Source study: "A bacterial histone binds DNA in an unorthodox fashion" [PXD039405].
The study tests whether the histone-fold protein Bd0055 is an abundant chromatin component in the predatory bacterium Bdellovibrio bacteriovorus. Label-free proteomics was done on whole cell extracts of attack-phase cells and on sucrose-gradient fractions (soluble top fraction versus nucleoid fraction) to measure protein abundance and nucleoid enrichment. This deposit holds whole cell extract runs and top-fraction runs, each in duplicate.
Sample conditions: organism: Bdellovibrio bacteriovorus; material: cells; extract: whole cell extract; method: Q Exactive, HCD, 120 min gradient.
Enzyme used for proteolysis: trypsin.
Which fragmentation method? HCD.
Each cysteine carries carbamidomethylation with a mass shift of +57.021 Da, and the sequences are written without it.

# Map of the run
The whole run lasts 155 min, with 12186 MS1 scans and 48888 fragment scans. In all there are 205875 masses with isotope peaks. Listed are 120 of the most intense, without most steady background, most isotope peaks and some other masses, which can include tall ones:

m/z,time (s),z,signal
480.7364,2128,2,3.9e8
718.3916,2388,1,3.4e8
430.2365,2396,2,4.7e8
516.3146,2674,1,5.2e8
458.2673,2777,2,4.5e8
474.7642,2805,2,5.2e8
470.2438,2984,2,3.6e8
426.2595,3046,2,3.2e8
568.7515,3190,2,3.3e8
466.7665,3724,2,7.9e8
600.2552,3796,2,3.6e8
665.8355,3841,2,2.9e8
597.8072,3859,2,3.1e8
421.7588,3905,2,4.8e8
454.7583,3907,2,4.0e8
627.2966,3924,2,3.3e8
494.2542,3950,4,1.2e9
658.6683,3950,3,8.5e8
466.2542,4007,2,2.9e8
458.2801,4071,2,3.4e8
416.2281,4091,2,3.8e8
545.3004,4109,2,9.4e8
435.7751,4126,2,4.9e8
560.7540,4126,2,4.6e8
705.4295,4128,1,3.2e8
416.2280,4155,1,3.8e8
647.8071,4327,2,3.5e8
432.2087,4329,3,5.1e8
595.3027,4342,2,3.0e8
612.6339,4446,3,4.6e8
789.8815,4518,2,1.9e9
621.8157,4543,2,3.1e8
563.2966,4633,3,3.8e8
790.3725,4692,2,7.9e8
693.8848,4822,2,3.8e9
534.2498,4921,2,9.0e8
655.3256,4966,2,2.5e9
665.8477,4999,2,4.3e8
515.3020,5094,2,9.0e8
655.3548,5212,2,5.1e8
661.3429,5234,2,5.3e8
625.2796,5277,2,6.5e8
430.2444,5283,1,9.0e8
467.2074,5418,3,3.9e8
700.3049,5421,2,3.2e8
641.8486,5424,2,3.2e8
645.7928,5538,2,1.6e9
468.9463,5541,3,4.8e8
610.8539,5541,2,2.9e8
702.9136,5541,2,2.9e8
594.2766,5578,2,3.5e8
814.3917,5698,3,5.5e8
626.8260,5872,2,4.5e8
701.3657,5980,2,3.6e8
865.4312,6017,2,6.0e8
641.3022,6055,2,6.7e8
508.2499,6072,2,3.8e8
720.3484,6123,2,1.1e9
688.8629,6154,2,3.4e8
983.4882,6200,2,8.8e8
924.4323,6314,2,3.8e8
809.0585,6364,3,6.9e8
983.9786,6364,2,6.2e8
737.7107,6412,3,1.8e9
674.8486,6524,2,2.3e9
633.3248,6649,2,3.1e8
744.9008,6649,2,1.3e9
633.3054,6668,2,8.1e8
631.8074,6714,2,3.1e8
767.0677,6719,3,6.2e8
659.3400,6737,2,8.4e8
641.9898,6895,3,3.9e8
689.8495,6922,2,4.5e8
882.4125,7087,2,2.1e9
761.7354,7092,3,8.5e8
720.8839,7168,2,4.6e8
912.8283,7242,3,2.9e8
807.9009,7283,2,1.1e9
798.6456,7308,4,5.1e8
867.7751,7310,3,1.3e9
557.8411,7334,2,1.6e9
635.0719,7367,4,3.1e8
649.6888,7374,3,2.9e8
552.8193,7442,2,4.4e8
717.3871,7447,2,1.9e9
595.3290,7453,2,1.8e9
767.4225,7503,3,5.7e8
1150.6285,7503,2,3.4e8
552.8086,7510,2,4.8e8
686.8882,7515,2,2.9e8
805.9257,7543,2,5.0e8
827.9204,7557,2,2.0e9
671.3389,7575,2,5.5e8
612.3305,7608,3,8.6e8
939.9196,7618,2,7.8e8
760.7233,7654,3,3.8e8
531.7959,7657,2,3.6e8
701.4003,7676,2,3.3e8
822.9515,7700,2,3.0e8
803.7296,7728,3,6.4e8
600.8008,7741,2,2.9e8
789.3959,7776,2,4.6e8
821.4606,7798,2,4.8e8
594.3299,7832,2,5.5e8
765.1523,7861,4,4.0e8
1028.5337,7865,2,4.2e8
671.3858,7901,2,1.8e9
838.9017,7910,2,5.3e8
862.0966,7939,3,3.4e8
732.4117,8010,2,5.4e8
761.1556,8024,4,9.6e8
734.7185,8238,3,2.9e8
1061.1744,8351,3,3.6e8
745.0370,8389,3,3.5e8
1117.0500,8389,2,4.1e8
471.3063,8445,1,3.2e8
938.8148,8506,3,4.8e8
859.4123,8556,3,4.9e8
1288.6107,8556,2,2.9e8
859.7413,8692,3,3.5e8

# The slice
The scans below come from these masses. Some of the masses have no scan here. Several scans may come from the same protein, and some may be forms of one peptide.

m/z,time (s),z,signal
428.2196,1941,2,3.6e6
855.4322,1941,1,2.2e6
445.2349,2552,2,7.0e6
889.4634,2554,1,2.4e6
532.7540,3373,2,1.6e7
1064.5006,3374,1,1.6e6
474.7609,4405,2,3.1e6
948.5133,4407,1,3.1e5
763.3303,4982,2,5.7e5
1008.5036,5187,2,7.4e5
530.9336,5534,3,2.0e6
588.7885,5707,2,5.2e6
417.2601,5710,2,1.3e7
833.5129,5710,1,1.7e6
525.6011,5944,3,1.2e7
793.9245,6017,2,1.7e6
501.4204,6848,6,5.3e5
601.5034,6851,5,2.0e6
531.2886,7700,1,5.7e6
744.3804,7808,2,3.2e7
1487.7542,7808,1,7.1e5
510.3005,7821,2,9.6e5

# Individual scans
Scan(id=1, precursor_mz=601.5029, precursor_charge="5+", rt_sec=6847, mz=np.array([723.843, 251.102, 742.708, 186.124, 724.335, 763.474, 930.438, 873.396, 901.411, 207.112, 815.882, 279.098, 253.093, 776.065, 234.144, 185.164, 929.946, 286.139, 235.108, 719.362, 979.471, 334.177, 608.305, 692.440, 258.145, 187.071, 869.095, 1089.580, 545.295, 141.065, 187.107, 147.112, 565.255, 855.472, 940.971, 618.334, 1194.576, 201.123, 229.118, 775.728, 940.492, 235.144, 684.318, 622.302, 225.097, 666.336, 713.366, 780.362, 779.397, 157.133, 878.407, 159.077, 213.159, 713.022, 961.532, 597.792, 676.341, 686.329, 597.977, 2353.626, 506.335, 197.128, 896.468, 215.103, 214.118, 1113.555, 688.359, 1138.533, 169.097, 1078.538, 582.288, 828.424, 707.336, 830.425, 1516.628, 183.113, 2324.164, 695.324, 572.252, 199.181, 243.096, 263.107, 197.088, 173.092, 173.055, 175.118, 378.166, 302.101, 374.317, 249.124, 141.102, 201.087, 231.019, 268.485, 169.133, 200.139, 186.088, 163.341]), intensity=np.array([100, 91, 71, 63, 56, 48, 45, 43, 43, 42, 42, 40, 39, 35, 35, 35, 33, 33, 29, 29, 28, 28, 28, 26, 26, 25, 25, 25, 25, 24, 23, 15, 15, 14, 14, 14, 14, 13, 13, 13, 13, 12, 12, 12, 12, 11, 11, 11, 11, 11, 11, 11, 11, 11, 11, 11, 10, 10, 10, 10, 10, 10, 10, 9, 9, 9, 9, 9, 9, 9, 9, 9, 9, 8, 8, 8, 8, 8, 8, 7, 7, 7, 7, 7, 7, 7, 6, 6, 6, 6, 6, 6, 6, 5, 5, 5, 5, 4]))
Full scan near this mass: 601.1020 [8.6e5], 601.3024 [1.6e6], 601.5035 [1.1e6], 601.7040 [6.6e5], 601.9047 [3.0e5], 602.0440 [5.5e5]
Assigned peaks: 147.112 = y1; 159.077 = a2; 187.071 = b2; 234.144 = y2; 258.145 = a3; 286.139 = b3; 334.177 = YVA internal; 378.166 = DYV internal; 545.295 = y10(2+); 597.977 = y16(3+); 723.843 = b13(2+); 742.708 = y20(3+); 775.728 = y21(3+); 776.065 = y21(3+) M+1; 855.472 = y8; 896.468 = y16(2+); 1089.580 = y10; 1113.555 = y20(2+)
First choice: ADVLDYVAEFSHVESLHPHNAVSHISK with an M+2 precursor - 90%
From: GTP cyclohydrolase FolE2 (folE2, Q6MKE9)

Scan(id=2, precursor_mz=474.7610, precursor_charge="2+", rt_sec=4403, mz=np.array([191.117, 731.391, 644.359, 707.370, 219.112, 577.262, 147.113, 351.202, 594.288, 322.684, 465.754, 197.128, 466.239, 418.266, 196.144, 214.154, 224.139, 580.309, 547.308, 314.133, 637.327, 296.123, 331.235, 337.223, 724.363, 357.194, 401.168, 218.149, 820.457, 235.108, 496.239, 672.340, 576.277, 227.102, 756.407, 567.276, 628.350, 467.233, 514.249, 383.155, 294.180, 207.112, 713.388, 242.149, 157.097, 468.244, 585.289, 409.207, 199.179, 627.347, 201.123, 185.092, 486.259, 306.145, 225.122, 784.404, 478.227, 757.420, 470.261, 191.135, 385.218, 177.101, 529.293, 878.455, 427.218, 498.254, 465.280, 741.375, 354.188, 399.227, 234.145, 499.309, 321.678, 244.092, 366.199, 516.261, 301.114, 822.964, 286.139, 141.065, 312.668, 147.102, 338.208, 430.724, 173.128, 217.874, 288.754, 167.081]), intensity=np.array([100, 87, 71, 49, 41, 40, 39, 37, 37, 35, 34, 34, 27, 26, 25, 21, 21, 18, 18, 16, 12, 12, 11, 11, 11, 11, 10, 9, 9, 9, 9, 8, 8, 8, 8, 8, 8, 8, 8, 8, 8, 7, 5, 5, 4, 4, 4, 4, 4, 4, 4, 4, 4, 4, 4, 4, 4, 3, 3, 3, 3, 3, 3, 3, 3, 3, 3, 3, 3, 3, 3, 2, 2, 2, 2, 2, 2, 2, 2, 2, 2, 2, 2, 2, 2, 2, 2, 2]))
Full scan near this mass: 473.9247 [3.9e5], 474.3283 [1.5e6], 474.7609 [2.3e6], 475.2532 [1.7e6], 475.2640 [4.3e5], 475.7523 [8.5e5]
Assigned peaks: 147.113 = y1; 214.154 = a2; 224.139 = b2-H2O; 225.122 = b2-NH3; 242.149 = b2; 294.180 = y2; 301.114 = QDG internal; 337.223 = b3-H2O; 338.208 = b3-NH3; 351.202 = y3; 354.188 = y6(2+); 465.280 = b4-H2O; 465.754 = precursor-H2O(2+); 470.261 = LIQD internal; 576.277 = y5-H2O; 577.262 = y5-NH3; 580.309 = b5-H2O; 594.288 = y5; 637.327 = b6-H2O; 707.370 = y6; 784.404 = b7-H2O; 820.457 = y7
First choice: QLIQDGFK - 99%
From: GTP cyclohydrolase FolE2 (folE2, Q6MKE9)

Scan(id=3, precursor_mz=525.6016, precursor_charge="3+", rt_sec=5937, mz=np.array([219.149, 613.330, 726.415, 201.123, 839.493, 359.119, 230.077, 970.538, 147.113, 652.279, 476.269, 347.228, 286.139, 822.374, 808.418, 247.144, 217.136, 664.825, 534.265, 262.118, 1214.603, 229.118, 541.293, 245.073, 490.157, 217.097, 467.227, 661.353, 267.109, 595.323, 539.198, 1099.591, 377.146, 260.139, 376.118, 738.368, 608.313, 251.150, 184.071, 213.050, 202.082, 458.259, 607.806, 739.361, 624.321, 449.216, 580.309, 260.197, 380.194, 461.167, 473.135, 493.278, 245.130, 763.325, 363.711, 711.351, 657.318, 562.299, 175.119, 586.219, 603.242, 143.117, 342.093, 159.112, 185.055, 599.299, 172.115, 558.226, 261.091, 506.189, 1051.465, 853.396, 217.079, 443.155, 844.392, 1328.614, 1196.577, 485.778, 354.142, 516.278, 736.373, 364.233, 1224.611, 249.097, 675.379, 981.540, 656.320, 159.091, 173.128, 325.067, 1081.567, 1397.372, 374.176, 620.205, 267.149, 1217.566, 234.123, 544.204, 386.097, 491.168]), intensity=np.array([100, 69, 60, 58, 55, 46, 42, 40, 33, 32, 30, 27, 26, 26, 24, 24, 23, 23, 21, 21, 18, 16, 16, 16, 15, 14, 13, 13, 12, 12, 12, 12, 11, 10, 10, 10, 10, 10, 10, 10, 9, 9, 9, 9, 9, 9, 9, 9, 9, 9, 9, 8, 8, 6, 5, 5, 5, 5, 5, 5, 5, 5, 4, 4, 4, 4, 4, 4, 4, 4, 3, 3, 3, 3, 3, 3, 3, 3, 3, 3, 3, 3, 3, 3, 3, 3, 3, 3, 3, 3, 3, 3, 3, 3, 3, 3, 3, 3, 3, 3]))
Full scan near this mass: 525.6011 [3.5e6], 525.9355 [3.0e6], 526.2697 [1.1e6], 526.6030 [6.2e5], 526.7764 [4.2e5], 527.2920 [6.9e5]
Assigned peaks: 147.113 = y1; 173.128 = SL-CO internal; 201.123 = SL internal; 202.082 = ND-CO internal; 217.136 = ML-CO internal; 219.149 = a2; 230.077 = ND internal; 234.123 = FN-CO internal; 245.130 = ML internal; 247.144 = b2; 249.097 = HE-H2O internal; 251.150 = LH internal; 260.197 = y2; 261.091 = EM internal; 262.118 = FN internal; 267.109 = HE internal; 347.228 = y3; 354.142 = HES internal; 359.119 = NDE internal; 363.711 = y6(2+); 364.233 = LLH internal; 374.176 = EML internal; 376.118 = DEM internal; 377.146 = FND internal; 380.194 = LHE internal; 458.259 = y4-H2O; 467.227 = LHES internal; 476.269 = y4; 485.778 = y8(2+); 490.157 = NDEM internal; 493.278 = LLHE internal; 506.189 = FNDE internal; 541.293 = y9-H2O(2+); 595.323 = y5-H2O; 599.299 = y10-NH3(2+); 607.806 = y10(2+); 608.313 = y10(2+) M+1; 613.330 = y5; 656.320 = y11-NH3(2+); 664.825 = y11(2+); 726.415 = y6; 738.368 = y12(2+); 839.493 = y7; 970.538 = y8; 1081.567 = y9-H2O; 1099.591 = y9; 1214.603 = y10
First choice: VFNDEMLLHESLK - 99%
From: Putative methylmalonyl-CoA decarboxylase, gamma-subunit (Bd3862, Q6MGR2)

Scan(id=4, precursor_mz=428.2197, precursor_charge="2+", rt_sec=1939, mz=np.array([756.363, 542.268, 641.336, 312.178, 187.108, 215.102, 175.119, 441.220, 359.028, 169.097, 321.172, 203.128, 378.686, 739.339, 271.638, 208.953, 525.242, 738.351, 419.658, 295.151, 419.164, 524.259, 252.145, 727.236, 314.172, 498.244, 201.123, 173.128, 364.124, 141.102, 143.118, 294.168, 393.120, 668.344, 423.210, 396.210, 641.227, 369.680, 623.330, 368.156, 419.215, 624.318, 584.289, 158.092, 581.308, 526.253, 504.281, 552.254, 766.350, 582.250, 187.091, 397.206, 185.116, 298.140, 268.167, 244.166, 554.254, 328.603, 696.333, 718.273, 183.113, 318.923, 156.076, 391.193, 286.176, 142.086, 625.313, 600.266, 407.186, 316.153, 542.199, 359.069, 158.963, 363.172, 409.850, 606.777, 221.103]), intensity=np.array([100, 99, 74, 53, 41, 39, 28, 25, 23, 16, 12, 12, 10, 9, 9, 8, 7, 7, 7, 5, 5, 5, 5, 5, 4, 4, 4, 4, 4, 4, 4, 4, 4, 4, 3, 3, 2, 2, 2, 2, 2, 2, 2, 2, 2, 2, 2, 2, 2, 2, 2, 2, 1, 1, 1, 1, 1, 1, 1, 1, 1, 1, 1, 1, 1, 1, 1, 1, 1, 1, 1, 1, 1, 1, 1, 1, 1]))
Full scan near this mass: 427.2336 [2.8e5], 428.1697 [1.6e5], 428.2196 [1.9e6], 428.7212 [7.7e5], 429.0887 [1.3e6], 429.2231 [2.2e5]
Assigned peaks: 158.092 = y1-NH3; 173.128 = VT-CO internal; 175.119 = y1; 183.113 = VT-H2O internal; 187.108 = a2; 201.123 = VT internal; 215.102 = b2; 271.638 = y4(2+); 286.176 = a3; 294.168 = y2-H2O; 295.151 = y2-NH3; 298.140 = DVT-H2O internal; 312.178 = y2; 314.172 = b3; 316.153 = DVT internal; 321.172 = y5(2+); 368.156 = TEH internal; 369.680 = y6-H2O(2+); 378.686 = y6(2+); 397.206 = b4-H2O; 419.215 = precursor-H2O(2+); 423.210 = y3-H2O; 441.220 = y3; 524.259 = y4-H2O; 525.242 = y4-NH3; 526.253 = b5-H2O; 542.268 = y4; 623.330 = y5-H2O; 641.336 = y5; 738.351 = y6-H2O; 739.339 = y6-NH3; 756.363 = y6
First choice: VDVTEHR - 99%
From: Putative methylmalonyl-CoA decarboxylase, gamma-subunit (Bd3862, Q6MGR2)

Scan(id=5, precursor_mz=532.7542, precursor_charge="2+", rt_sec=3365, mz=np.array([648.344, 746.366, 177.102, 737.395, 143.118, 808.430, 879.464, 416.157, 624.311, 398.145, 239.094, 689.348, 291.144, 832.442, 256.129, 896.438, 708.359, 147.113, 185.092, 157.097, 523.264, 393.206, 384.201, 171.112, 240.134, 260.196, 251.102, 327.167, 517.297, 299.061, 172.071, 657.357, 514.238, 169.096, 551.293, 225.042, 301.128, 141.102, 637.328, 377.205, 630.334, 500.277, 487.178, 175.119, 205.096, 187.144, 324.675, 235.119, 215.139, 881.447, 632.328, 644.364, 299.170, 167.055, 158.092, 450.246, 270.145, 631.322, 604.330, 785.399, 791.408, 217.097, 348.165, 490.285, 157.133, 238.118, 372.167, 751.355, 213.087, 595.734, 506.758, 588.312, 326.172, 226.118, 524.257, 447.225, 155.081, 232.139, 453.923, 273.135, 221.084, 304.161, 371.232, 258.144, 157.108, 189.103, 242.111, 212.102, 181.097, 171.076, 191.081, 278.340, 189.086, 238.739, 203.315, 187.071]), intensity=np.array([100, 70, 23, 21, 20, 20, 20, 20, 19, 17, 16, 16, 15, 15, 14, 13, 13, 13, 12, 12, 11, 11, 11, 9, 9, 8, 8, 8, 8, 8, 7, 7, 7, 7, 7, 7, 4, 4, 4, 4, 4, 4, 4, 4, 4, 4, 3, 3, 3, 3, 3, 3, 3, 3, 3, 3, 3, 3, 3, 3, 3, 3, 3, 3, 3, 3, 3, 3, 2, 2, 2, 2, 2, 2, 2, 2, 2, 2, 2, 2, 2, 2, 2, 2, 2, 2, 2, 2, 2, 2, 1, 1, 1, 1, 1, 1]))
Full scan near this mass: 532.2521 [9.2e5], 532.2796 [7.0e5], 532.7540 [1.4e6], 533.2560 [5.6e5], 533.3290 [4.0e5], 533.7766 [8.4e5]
Assigned peaks: 147.113 = y1; 172.071 = b3; 260.196 = y2; 301.128 = b4-H2O; 371.232 = y3-H2O; 447.225 = y8(2+); 517.297 = y4; 632.328 = y5; 689.348 = y6; 746.366 = y7
First choice: GGGFGGDQELK - 98%
From: Putative methylmalonyl-CoA decarboxylase, gamma-subunit (Bd3862, Q6MGR2)
Looks chimeric with: DYHPTAFGR (2+), giving 175.119 = y1; 232.139 = y2; 416.157 = b3; 450.246 = y4; 551.293 = y5; 648.344 = y6; 785.399 = y7

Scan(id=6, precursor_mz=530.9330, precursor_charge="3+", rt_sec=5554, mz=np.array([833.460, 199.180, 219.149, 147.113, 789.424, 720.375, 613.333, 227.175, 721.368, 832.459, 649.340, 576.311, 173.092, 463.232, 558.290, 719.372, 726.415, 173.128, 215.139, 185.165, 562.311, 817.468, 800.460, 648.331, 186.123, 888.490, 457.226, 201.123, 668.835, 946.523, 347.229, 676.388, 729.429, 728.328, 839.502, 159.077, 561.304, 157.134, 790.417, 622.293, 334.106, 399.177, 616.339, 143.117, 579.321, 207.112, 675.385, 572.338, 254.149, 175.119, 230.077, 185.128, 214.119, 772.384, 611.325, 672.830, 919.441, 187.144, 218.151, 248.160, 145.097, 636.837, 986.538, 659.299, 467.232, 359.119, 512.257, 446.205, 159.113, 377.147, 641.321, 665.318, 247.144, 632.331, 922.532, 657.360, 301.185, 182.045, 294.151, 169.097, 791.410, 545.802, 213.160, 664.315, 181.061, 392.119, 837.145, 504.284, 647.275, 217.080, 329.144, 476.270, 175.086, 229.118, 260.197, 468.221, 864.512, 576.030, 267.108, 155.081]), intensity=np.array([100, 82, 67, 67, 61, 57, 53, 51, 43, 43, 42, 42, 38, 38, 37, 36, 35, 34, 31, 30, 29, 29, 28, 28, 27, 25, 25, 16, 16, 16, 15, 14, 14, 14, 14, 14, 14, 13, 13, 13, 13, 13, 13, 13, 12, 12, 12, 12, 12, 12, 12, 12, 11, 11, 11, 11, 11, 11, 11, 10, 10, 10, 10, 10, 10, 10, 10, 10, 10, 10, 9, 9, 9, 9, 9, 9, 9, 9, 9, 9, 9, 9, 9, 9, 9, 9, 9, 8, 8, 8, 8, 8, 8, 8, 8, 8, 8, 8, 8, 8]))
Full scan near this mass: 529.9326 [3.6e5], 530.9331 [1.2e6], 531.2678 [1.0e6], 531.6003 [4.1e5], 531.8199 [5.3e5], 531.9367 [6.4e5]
Against scan 3, this peptide measures about 15.99 Da heavier. Recurring here: that scan's b2, y1, y2, y3, y4, y5, y6 and y7. Shifted by that mass, divided by the ion's charge: scan 3's y8 to 986.538, y11(2+) to 672.830.
Assigned peaks: 147.113 = y1; 219.149 = a2; 247.144 = b2; 260.197 = y2; 347.229 = y3; 476.270 = y4; 558.290 = y9(2+); 613.333 = y5; 664.315 = y11-NH3(2+); 672.830 = y11(2+); 726.415 = y6; 839.502 = y7; 922.532 = y8-CH4SO; 986.538 = y8
First choice: VFNDEM[+15.9949]LLHESLK - 99%
From: Putative methylmalonyl-CoA decarboxylase, gamma-subunit (Bd3862, Q6MGR2)
Looks chimeric with: LLLASPYGPK (2+), giving 227.175 = b2; 301.185 = y3; 561.304 = y5; 719.372 = y7; 832.459 = y8

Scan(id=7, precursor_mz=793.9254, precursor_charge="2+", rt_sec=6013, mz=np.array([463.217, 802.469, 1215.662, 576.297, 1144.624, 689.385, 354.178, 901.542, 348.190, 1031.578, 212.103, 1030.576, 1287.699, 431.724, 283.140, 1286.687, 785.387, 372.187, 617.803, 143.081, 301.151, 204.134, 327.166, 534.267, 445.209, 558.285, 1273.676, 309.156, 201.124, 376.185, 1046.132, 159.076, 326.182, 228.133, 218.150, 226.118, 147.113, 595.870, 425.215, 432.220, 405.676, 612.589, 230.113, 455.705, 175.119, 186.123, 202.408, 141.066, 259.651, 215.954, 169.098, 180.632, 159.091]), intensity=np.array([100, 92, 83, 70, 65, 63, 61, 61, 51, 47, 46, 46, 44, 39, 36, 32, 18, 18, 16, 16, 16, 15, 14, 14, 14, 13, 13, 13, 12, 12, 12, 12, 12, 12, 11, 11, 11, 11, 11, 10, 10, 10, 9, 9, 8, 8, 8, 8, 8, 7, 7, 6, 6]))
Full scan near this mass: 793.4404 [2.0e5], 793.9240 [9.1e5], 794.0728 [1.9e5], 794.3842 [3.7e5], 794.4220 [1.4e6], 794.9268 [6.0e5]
Assigned peaks: 141.066 = GT-H2O internal; 143.081 = b2; 147.113 = y1; 159.076 = GT internal; 186.123 = y2-H2O; 204.134 = y2; 212.103 = AGT-H2O internal; 230.113 = AGT internal; 283.140 = b4-H2O; 301.151 = b4; 348.190 = y4; 354.178 = b5-H2O; 372.187 = b5; 425.215 = b6-H2O; 445.209 = y5-H2O; 463.217 = y5; 558.285 = y6-H2O; 576.297 = y6; 689.385 = y7; 785.387 = b9; 802.469 = y8; 901.542 = y9; 1030.576 = y10; 1031.578 = y10 M+1; 1144.624 = y11; 1215.662 = y12; 1286.687 = y13; 1287.699 = y13 M+1
First choice: AAGTAANEVLLLDGSGK - 99%
From: Peptidase S74 domain-containing protein (Bd2088, Q6MLC4)

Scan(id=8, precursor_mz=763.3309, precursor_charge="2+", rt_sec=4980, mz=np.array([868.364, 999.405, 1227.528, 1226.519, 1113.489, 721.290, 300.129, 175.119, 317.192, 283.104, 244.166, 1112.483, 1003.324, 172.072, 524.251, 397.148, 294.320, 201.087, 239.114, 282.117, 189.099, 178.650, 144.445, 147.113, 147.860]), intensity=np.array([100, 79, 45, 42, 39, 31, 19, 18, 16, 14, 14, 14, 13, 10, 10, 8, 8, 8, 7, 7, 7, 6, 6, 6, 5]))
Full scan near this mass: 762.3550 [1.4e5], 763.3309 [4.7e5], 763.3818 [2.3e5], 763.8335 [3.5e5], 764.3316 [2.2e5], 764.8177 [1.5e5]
Assigned peaks: 172.072 = b2; 175.119 = y1; 282.117 = b3-H2O; 283.104 = b3-NH3; 300.129 = b3; 317.192 = y3; 397.148 = b4-NH3; 721.290 = y6; 868.364 = y7; 999.405 = y8; 1112.483 = y9; 1226.519 = y10; 1227.528 = y10 M+1
First choice: NGQNLMFCEDAAR - 99%
From: GTP cyclohydrolase FolE2 (folE2, Q6MKE9)

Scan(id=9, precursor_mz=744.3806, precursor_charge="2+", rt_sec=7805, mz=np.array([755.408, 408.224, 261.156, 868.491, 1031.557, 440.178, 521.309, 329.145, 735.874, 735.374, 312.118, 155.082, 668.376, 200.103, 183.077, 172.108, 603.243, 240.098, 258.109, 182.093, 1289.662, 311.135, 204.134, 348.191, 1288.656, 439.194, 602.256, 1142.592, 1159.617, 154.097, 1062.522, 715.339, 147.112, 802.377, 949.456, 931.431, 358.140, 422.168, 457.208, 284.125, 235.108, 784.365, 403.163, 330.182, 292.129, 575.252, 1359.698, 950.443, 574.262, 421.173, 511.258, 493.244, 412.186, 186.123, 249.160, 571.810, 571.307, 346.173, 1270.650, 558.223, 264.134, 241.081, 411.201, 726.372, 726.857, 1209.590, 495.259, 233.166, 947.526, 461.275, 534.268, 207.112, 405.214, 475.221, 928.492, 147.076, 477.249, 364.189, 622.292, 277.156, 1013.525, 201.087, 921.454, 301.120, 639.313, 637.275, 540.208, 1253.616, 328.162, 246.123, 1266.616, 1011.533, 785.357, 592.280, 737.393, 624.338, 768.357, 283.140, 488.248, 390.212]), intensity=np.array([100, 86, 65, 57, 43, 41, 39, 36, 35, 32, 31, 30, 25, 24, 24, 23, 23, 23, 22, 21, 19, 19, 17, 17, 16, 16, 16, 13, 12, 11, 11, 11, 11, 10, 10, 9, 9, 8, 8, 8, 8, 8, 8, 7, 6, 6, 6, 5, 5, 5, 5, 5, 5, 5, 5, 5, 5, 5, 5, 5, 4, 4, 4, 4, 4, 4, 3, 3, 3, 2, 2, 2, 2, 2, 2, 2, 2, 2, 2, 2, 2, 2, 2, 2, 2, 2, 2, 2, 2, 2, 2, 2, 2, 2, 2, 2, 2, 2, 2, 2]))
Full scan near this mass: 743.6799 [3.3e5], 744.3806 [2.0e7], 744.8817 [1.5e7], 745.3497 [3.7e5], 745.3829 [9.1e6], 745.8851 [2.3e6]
Assigned peaks: 147.112 = y1; 172.108 = a2; 182.093 = b2-H2O; 183.077 = b2-NH3; 186.123 = y2-H2O; 200.103 = b2; 201.087 = AE internal; 204.134 = y2; 207.112 = SF-CO internal; 235.108 = SF internal; 240.098 = EQ-H2O internal; 249.160 = YI-CO internal; 258.109 = EQ internal; 261.156 = y3; 264.134 = QY-CO internal; 277.156 = YI internal; 292.129 = QY internal; 311.135 = b3-H2O; 312.118 = b3-NH3; 329.145 = b3; 330.182 = ISF-H2O internal; 346.173 = YIS-H2O internal; 348.191 = ISF internal; 364.189 = YIS internal; 390.212 = y4-H2O; 403.163 = EQY-H2O internal; 405.214 = QYI internal; 408.224 = y4; 421.173 = EQY internal; 439.194 = b4-H2O; 440.178 = b4-NH3; 457.208 = b4; 461.275 = ISFL internal; 495.259 = SFLF internal; 511.258 = YISF internal; 521.309 = y5; 571.307 = y10-H2O(2+); 571.810 = y10-H2O(2+) M+1; 602.256 = b5-H2O; 603.243 = b5-NH3; 668.376 = y6; 715.339 = b6-H2O; 735.374 = precursor-H2O(2+); 735.874 = precursor-H2O(2+) M+1; 737.393 = y7-H2O; 755.408 = y7; 802.377 = b7-H2O; 868.491 = y8; 1031.557 = y9; 1062.522 = b9-H2O; 1142.592 = y10-NH3; 1159.617 = y10; 1209.590 = b10-H2O; 1266.616 = b11-H2O; 1270.650 = y11-H2O; 1288.656 = y11; 1289.662 = y11 M+1; 1359.698 = y12
First choice: QAEQYISFLFGGK - 99%
From: Putative methylmalonyl-CoA decarboxylase, gamma-subunit (Bd3862, Q6MGR2)

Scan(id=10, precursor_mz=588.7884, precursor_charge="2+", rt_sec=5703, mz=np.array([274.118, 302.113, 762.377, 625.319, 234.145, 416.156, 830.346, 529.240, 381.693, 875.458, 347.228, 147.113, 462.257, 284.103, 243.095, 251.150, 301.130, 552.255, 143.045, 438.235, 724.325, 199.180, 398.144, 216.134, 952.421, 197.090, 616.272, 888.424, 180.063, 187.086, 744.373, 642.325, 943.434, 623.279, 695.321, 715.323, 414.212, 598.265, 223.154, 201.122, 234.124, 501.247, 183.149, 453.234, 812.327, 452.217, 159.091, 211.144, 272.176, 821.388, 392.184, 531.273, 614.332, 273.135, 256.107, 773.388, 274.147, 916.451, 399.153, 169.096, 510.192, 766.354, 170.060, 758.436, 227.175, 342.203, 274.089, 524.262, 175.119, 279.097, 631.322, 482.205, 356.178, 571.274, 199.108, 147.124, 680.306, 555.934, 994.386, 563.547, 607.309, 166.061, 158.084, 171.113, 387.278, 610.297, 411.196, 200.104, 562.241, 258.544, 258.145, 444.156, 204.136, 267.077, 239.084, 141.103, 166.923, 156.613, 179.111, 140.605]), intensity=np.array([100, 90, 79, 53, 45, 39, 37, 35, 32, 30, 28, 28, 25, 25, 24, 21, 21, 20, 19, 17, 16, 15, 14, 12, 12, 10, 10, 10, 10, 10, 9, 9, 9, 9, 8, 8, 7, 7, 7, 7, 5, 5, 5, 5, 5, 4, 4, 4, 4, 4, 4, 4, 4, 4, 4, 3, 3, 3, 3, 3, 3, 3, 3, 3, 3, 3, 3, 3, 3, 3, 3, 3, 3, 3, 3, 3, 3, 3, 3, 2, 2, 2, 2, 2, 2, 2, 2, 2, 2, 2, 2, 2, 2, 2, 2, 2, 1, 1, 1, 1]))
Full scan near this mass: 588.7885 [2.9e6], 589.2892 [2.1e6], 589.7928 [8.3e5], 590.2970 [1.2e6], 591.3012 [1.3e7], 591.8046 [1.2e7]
Assigned peaks: 147.113 = y1; 159.091 = imm W; 201.122 = IS internal; 216.134 = y2-H2O; 223.154 = IH-CO internal; 234.145 = y2; 251.150 = IH internal; 273.135 = HY-CO internal; 274.118 = a2; 279.097 = YD internal; 284.103 = b2-H2O; 301.130 = HY internal; 302.113 = b2; 347.228 = y3; 381.693 = y6(2+); 392.184 = YDI internal; 414.212 = IHY internal; 416.156 = HYD internal; 438.235 = y7(2+); 462.257 = y4; 524.262 = a4; 529.240 = IHYD internal; 531.273 = y8(2+); 552.255 = b4; 607.309 = y5-H2O; 625.319 = y5; 715.323 = b5; 744.373 = y6-H2O; 762.377 = y6; 812.327 = b6-H2O; 830.346 = b6; 875.458 = y7; 943.434 = b7
First choice: DWIHYDISK - 99%
From: Putative methylmalonyl-CoA decarboxylase, gamma-subunit (Bd3862, Q6MGR2)

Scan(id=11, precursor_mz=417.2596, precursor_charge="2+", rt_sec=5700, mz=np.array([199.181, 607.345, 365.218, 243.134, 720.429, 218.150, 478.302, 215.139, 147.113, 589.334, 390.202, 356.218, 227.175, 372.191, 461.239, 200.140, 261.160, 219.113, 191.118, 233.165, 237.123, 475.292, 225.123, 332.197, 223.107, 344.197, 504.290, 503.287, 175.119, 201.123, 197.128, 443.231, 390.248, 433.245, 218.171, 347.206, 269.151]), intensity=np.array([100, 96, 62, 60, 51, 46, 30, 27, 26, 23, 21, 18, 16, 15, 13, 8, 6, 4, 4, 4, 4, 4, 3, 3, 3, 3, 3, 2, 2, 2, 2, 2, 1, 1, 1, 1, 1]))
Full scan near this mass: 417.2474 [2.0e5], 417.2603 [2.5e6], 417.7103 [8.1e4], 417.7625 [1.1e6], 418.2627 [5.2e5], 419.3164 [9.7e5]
Assigned peaks: 147.113 = y1; 191.118 = FA-CO internal; 199.181 = a2; 200.140 = y2-H2O; 201.123 = y2-NH3; 215.139 = IE-CO internal; 218.150 = y2; 219.113 = FA internal; 225.123 = IE-H2O internal; 227.175 = b2; 233.165 = IF-CO internal; 243.134 = IE internal; 261.160 = IF internal; 332.197 = IFA internal; 347.206 = y3-H2O; 356.218 = b3; 365.218 = y3; 372.191 = EIF-H2O internal; 390.202 = EIF internal; 461.239 = EIFA internal; 478.302 = y4; 503.287 = IEIF internal; 589.334 = y5-H2O; 607.345 = y5; 720.429 = y6
First choice: IIEIFAK - 99%
From: Putative methylmalonyl-CoA decarboxylase, gamma-subunit (Bd3862, Q6MGR2)

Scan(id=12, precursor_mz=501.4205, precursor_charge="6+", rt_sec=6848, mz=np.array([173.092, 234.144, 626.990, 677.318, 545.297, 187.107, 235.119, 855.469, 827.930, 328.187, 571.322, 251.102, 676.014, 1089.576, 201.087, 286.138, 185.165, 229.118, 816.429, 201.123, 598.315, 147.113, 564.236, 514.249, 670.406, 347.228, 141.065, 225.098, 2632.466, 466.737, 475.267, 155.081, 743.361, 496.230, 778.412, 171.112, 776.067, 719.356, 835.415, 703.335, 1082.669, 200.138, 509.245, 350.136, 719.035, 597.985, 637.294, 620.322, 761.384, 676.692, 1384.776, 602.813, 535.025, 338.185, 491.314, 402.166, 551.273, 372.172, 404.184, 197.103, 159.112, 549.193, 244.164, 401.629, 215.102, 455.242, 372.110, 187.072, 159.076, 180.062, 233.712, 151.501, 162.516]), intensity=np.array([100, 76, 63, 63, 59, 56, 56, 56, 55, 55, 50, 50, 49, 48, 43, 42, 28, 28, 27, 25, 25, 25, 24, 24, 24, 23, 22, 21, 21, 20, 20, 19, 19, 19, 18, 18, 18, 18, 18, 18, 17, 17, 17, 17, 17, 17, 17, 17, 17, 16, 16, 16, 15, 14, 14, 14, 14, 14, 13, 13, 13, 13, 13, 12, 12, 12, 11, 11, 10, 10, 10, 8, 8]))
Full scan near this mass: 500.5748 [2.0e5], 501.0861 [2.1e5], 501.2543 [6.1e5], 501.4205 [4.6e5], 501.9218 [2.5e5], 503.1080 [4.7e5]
Assigned peaks: 147.113 = y1; 159.076 = a2; 187.072 = b2; 234.144 = y2; 286.138 = b3; 328.187 = DVL internal; 338.185 = SLH internal; 347.228 = y3; 514.249 = b5; 545.297 = y10(2+); 571.322 = y5; 597.985 = y16(3+); 598.315 = y16(3+) M+1; 626.990 = y17(3+); 676.014 = y18(3+); 677.318 = b6; 719.035 = y19(3+); 778.412 = y14(2+); 827.930 = y15(2+); 855.469 = y8; 1089.576 = y10
First choice: ADVLDYVAEFSHVESLHPHNAVSHISK with an M+2 precursor - 99%
From: GTP cyclohydrolase FolE2 (folE2, Q6MKE9)

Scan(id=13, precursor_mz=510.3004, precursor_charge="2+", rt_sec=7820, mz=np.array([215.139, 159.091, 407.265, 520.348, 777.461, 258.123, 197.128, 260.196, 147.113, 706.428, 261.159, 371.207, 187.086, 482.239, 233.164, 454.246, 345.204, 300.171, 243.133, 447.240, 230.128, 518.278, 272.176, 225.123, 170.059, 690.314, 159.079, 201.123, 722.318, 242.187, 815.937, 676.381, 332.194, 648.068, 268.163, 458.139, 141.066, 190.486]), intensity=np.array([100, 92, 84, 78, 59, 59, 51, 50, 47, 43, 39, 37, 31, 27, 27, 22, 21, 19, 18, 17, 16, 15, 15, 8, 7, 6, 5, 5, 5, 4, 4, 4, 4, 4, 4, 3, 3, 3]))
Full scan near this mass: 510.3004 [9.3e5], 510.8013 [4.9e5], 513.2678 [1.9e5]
Assigned peaks: 147.113 = y1; 159.091 = imm W; 215.139 = a2; 225.123 = b2-H2O; 230.128 = AW-CO internal; 233.164 = IF-CO internal; 242.187 = y2-H2O; 243.133 = b2; 258.123 = AW internal; 260.196 = y2; 261.159 = IF internal; 272.176 = WI-CO internal; 300.171 = WI internal; 345.204 = y5-NH3(2+); 371.207 = LAW internal; 407.265 = y3; 447.240 = WIF internal; 482.239 = b4-H2O; 518.278 = AWIF internal; 520.348 = y4; 706.428 = y5; 777.461 = y6
First choice: ELAWIFLK - 99%
From: Chromate transport protein (chrA, Q6MM16)

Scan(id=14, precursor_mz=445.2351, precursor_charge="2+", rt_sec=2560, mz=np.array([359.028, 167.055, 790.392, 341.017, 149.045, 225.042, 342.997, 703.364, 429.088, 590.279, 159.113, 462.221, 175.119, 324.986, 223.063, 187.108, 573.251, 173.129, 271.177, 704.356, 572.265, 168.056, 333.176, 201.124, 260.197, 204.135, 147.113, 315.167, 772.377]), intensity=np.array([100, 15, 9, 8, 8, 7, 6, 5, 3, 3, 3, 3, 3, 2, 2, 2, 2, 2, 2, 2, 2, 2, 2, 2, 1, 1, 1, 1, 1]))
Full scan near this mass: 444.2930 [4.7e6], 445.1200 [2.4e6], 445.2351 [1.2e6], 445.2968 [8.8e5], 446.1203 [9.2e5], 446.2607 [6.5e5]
Assigned peaks: 147.113 = y1; 159.113 = a2; 187.108 = b2; 204.135 = y2; 315.167 = y3-H2O; 333.176 = y3; 462.221 = y4; 572.265 = y5-H2O; 573.251 = y5-NH3; 590.279 = y5; 703.364 = y6; 790.392 = y7
First choice: VSLQEEGK - 99%
From: Putative methylmalonyl-CoA decarboxylase, gamma-subunit (Bd3862, Q6MGR2)

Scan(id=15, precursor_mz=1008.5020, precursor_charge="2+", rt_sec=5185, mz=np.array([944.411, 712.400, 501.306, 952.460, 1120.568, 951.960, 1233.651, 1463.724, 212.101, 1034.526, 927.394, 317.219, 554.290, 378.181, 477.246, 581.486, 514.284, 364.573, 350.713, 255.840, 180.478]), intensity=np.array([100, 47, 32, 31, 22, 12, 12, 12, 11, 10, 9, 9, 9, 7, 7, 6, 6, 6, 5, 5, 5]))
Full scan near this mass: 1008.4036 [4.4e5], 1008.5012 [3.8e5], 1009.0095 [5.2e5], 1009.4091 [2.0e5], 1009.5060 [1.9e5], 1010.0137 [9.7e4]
Assigned peaks: 317.219 = y3; 501.306 = y5; 554.290 = b6; 712.400 = y7; 951.960 = y20(2+); 1120.568 = y11; 1233.651 = y12
First choice: IPTGNAGGDLSGTYPNPSVAK - 90%
From: Peptidase S74 domain-containing protein (Bd2088, Q6MLC4)

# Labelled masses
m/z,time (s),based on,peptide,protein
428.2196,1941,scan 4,VDVTEHR,"Putative methylmalonyl-CoA decarboxylase, gamma-subunit (Q6MGR2)"
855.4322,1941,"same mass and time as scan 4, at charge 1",VDVTEHR,"Putative methylmalonyl-CoA decarboxylase, gamma-subunit (Q6MGR2)"
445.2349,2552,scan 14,VSLQEEGK,"Putative methylmalonyl-CoA decarboxylase, gamma-subunit (Q6MGR2)"
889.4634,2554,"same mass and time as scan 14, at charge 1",VSLQEEGK,"Putative methylmalonyl-CoA decarboxylase, gamma-subunit (Q6MGR2)"
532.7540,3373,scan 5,GGGFGGDQELK,"Putative methylmalonyl-CoA decarboxylase, gamma-subunit (Q6MGR2)"
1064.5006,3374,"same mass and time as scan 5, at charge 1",GGGFGGDQELK,"Putative methylmalonyl-CoA decarboxylase, gamma-subunit (Q6MGR2)"
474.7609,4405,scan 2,QLIQDGFK,folE2
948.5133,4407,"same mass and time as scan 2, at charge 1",QLIQDGFK,folE2
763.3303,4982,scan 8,NGQNLMFCEDAAR,folE2
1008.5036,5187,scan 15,IPTGNAGGDLSGTYPNPSVAK,Peptidase S74 domain-containing protein (Q6MLC4)
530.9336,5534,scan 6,VFNDEM[+15.9949]LLHESLK,"Putative methylmalonyl-CoA decarboxylase, gamma-subunit (Q6MGR2)"
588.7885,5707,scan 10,DWIHYDISK,"Putative methylmalonyl-CoA decarboxylase, gamma-subunit (Q6MGR2)"
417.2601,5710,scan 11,IIEIFAK,"Putative methylmalonyl-CoA decarboxylase, gamma-subunit (Q6MGR2)"
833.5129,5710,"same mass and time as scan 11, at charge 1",IIEIFAK,"Putative methylmalonyl-CoA decarboxylase, gamma-subunit (Q6MGR2)"
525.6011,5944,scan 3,VFNDEMLLHESLK,"Putative methylmalonyl-CoA decarboxylase, gamma-subunit (Q6MGR2)"
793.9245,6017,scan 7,AAGTAANEVLLLDGSGK,Peptidase S74 domain-containing protein (Q6MLC4)
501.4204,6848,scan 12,ADVLDYVAEFSHVESLHPHNAVSHISK with an M+2 precursor,folE2
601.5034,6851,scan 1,ADVLDYVAEFSHVESLHPHNAVSHISK with an M+2 precursor,folE2
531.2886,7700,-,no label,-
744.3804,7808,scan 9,QAEQYISFLFGGK,"Putative methylmalonyl-CoA decarboxylase, gamma-subunit (Q6MGR2)"
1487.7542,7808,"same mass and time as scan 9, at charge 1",QAEQYISFLFGGK,"Putative methylmalonyl-CoA decarboxylase, gamma-subunit (Q6MGR2)"
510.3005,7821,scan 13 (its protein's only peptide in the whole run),ELAWIFLK,chrA (rests on one peptide)

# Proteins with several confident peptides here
- Scans 1, 2, 8 and 12: 3 peptides of GTP cyclohydrolase FolE2 (folE2, Q6MKE9). These scans cover residues 164-171, 249-261 and 271-297 of its 304 residues.
- Scans 3, 4, 5, 6, 9, 10, 11 and 14: 7 peptides of Putative methylmalonyl-CoA decarboxylase, gamma-subunit (Bd3862, Q6MGR2). These scans cover residues 14-20, 25-41, 46-58, 84-96, 98-108 and 115-121 of its 175 residues.
- Scans 7 and 15: 2 peptides of Peptidase S74 domain-containing protein (Bd2088, Q6MLC4). These scans cover residues 253-273 and 603-619 of its 1258 residues.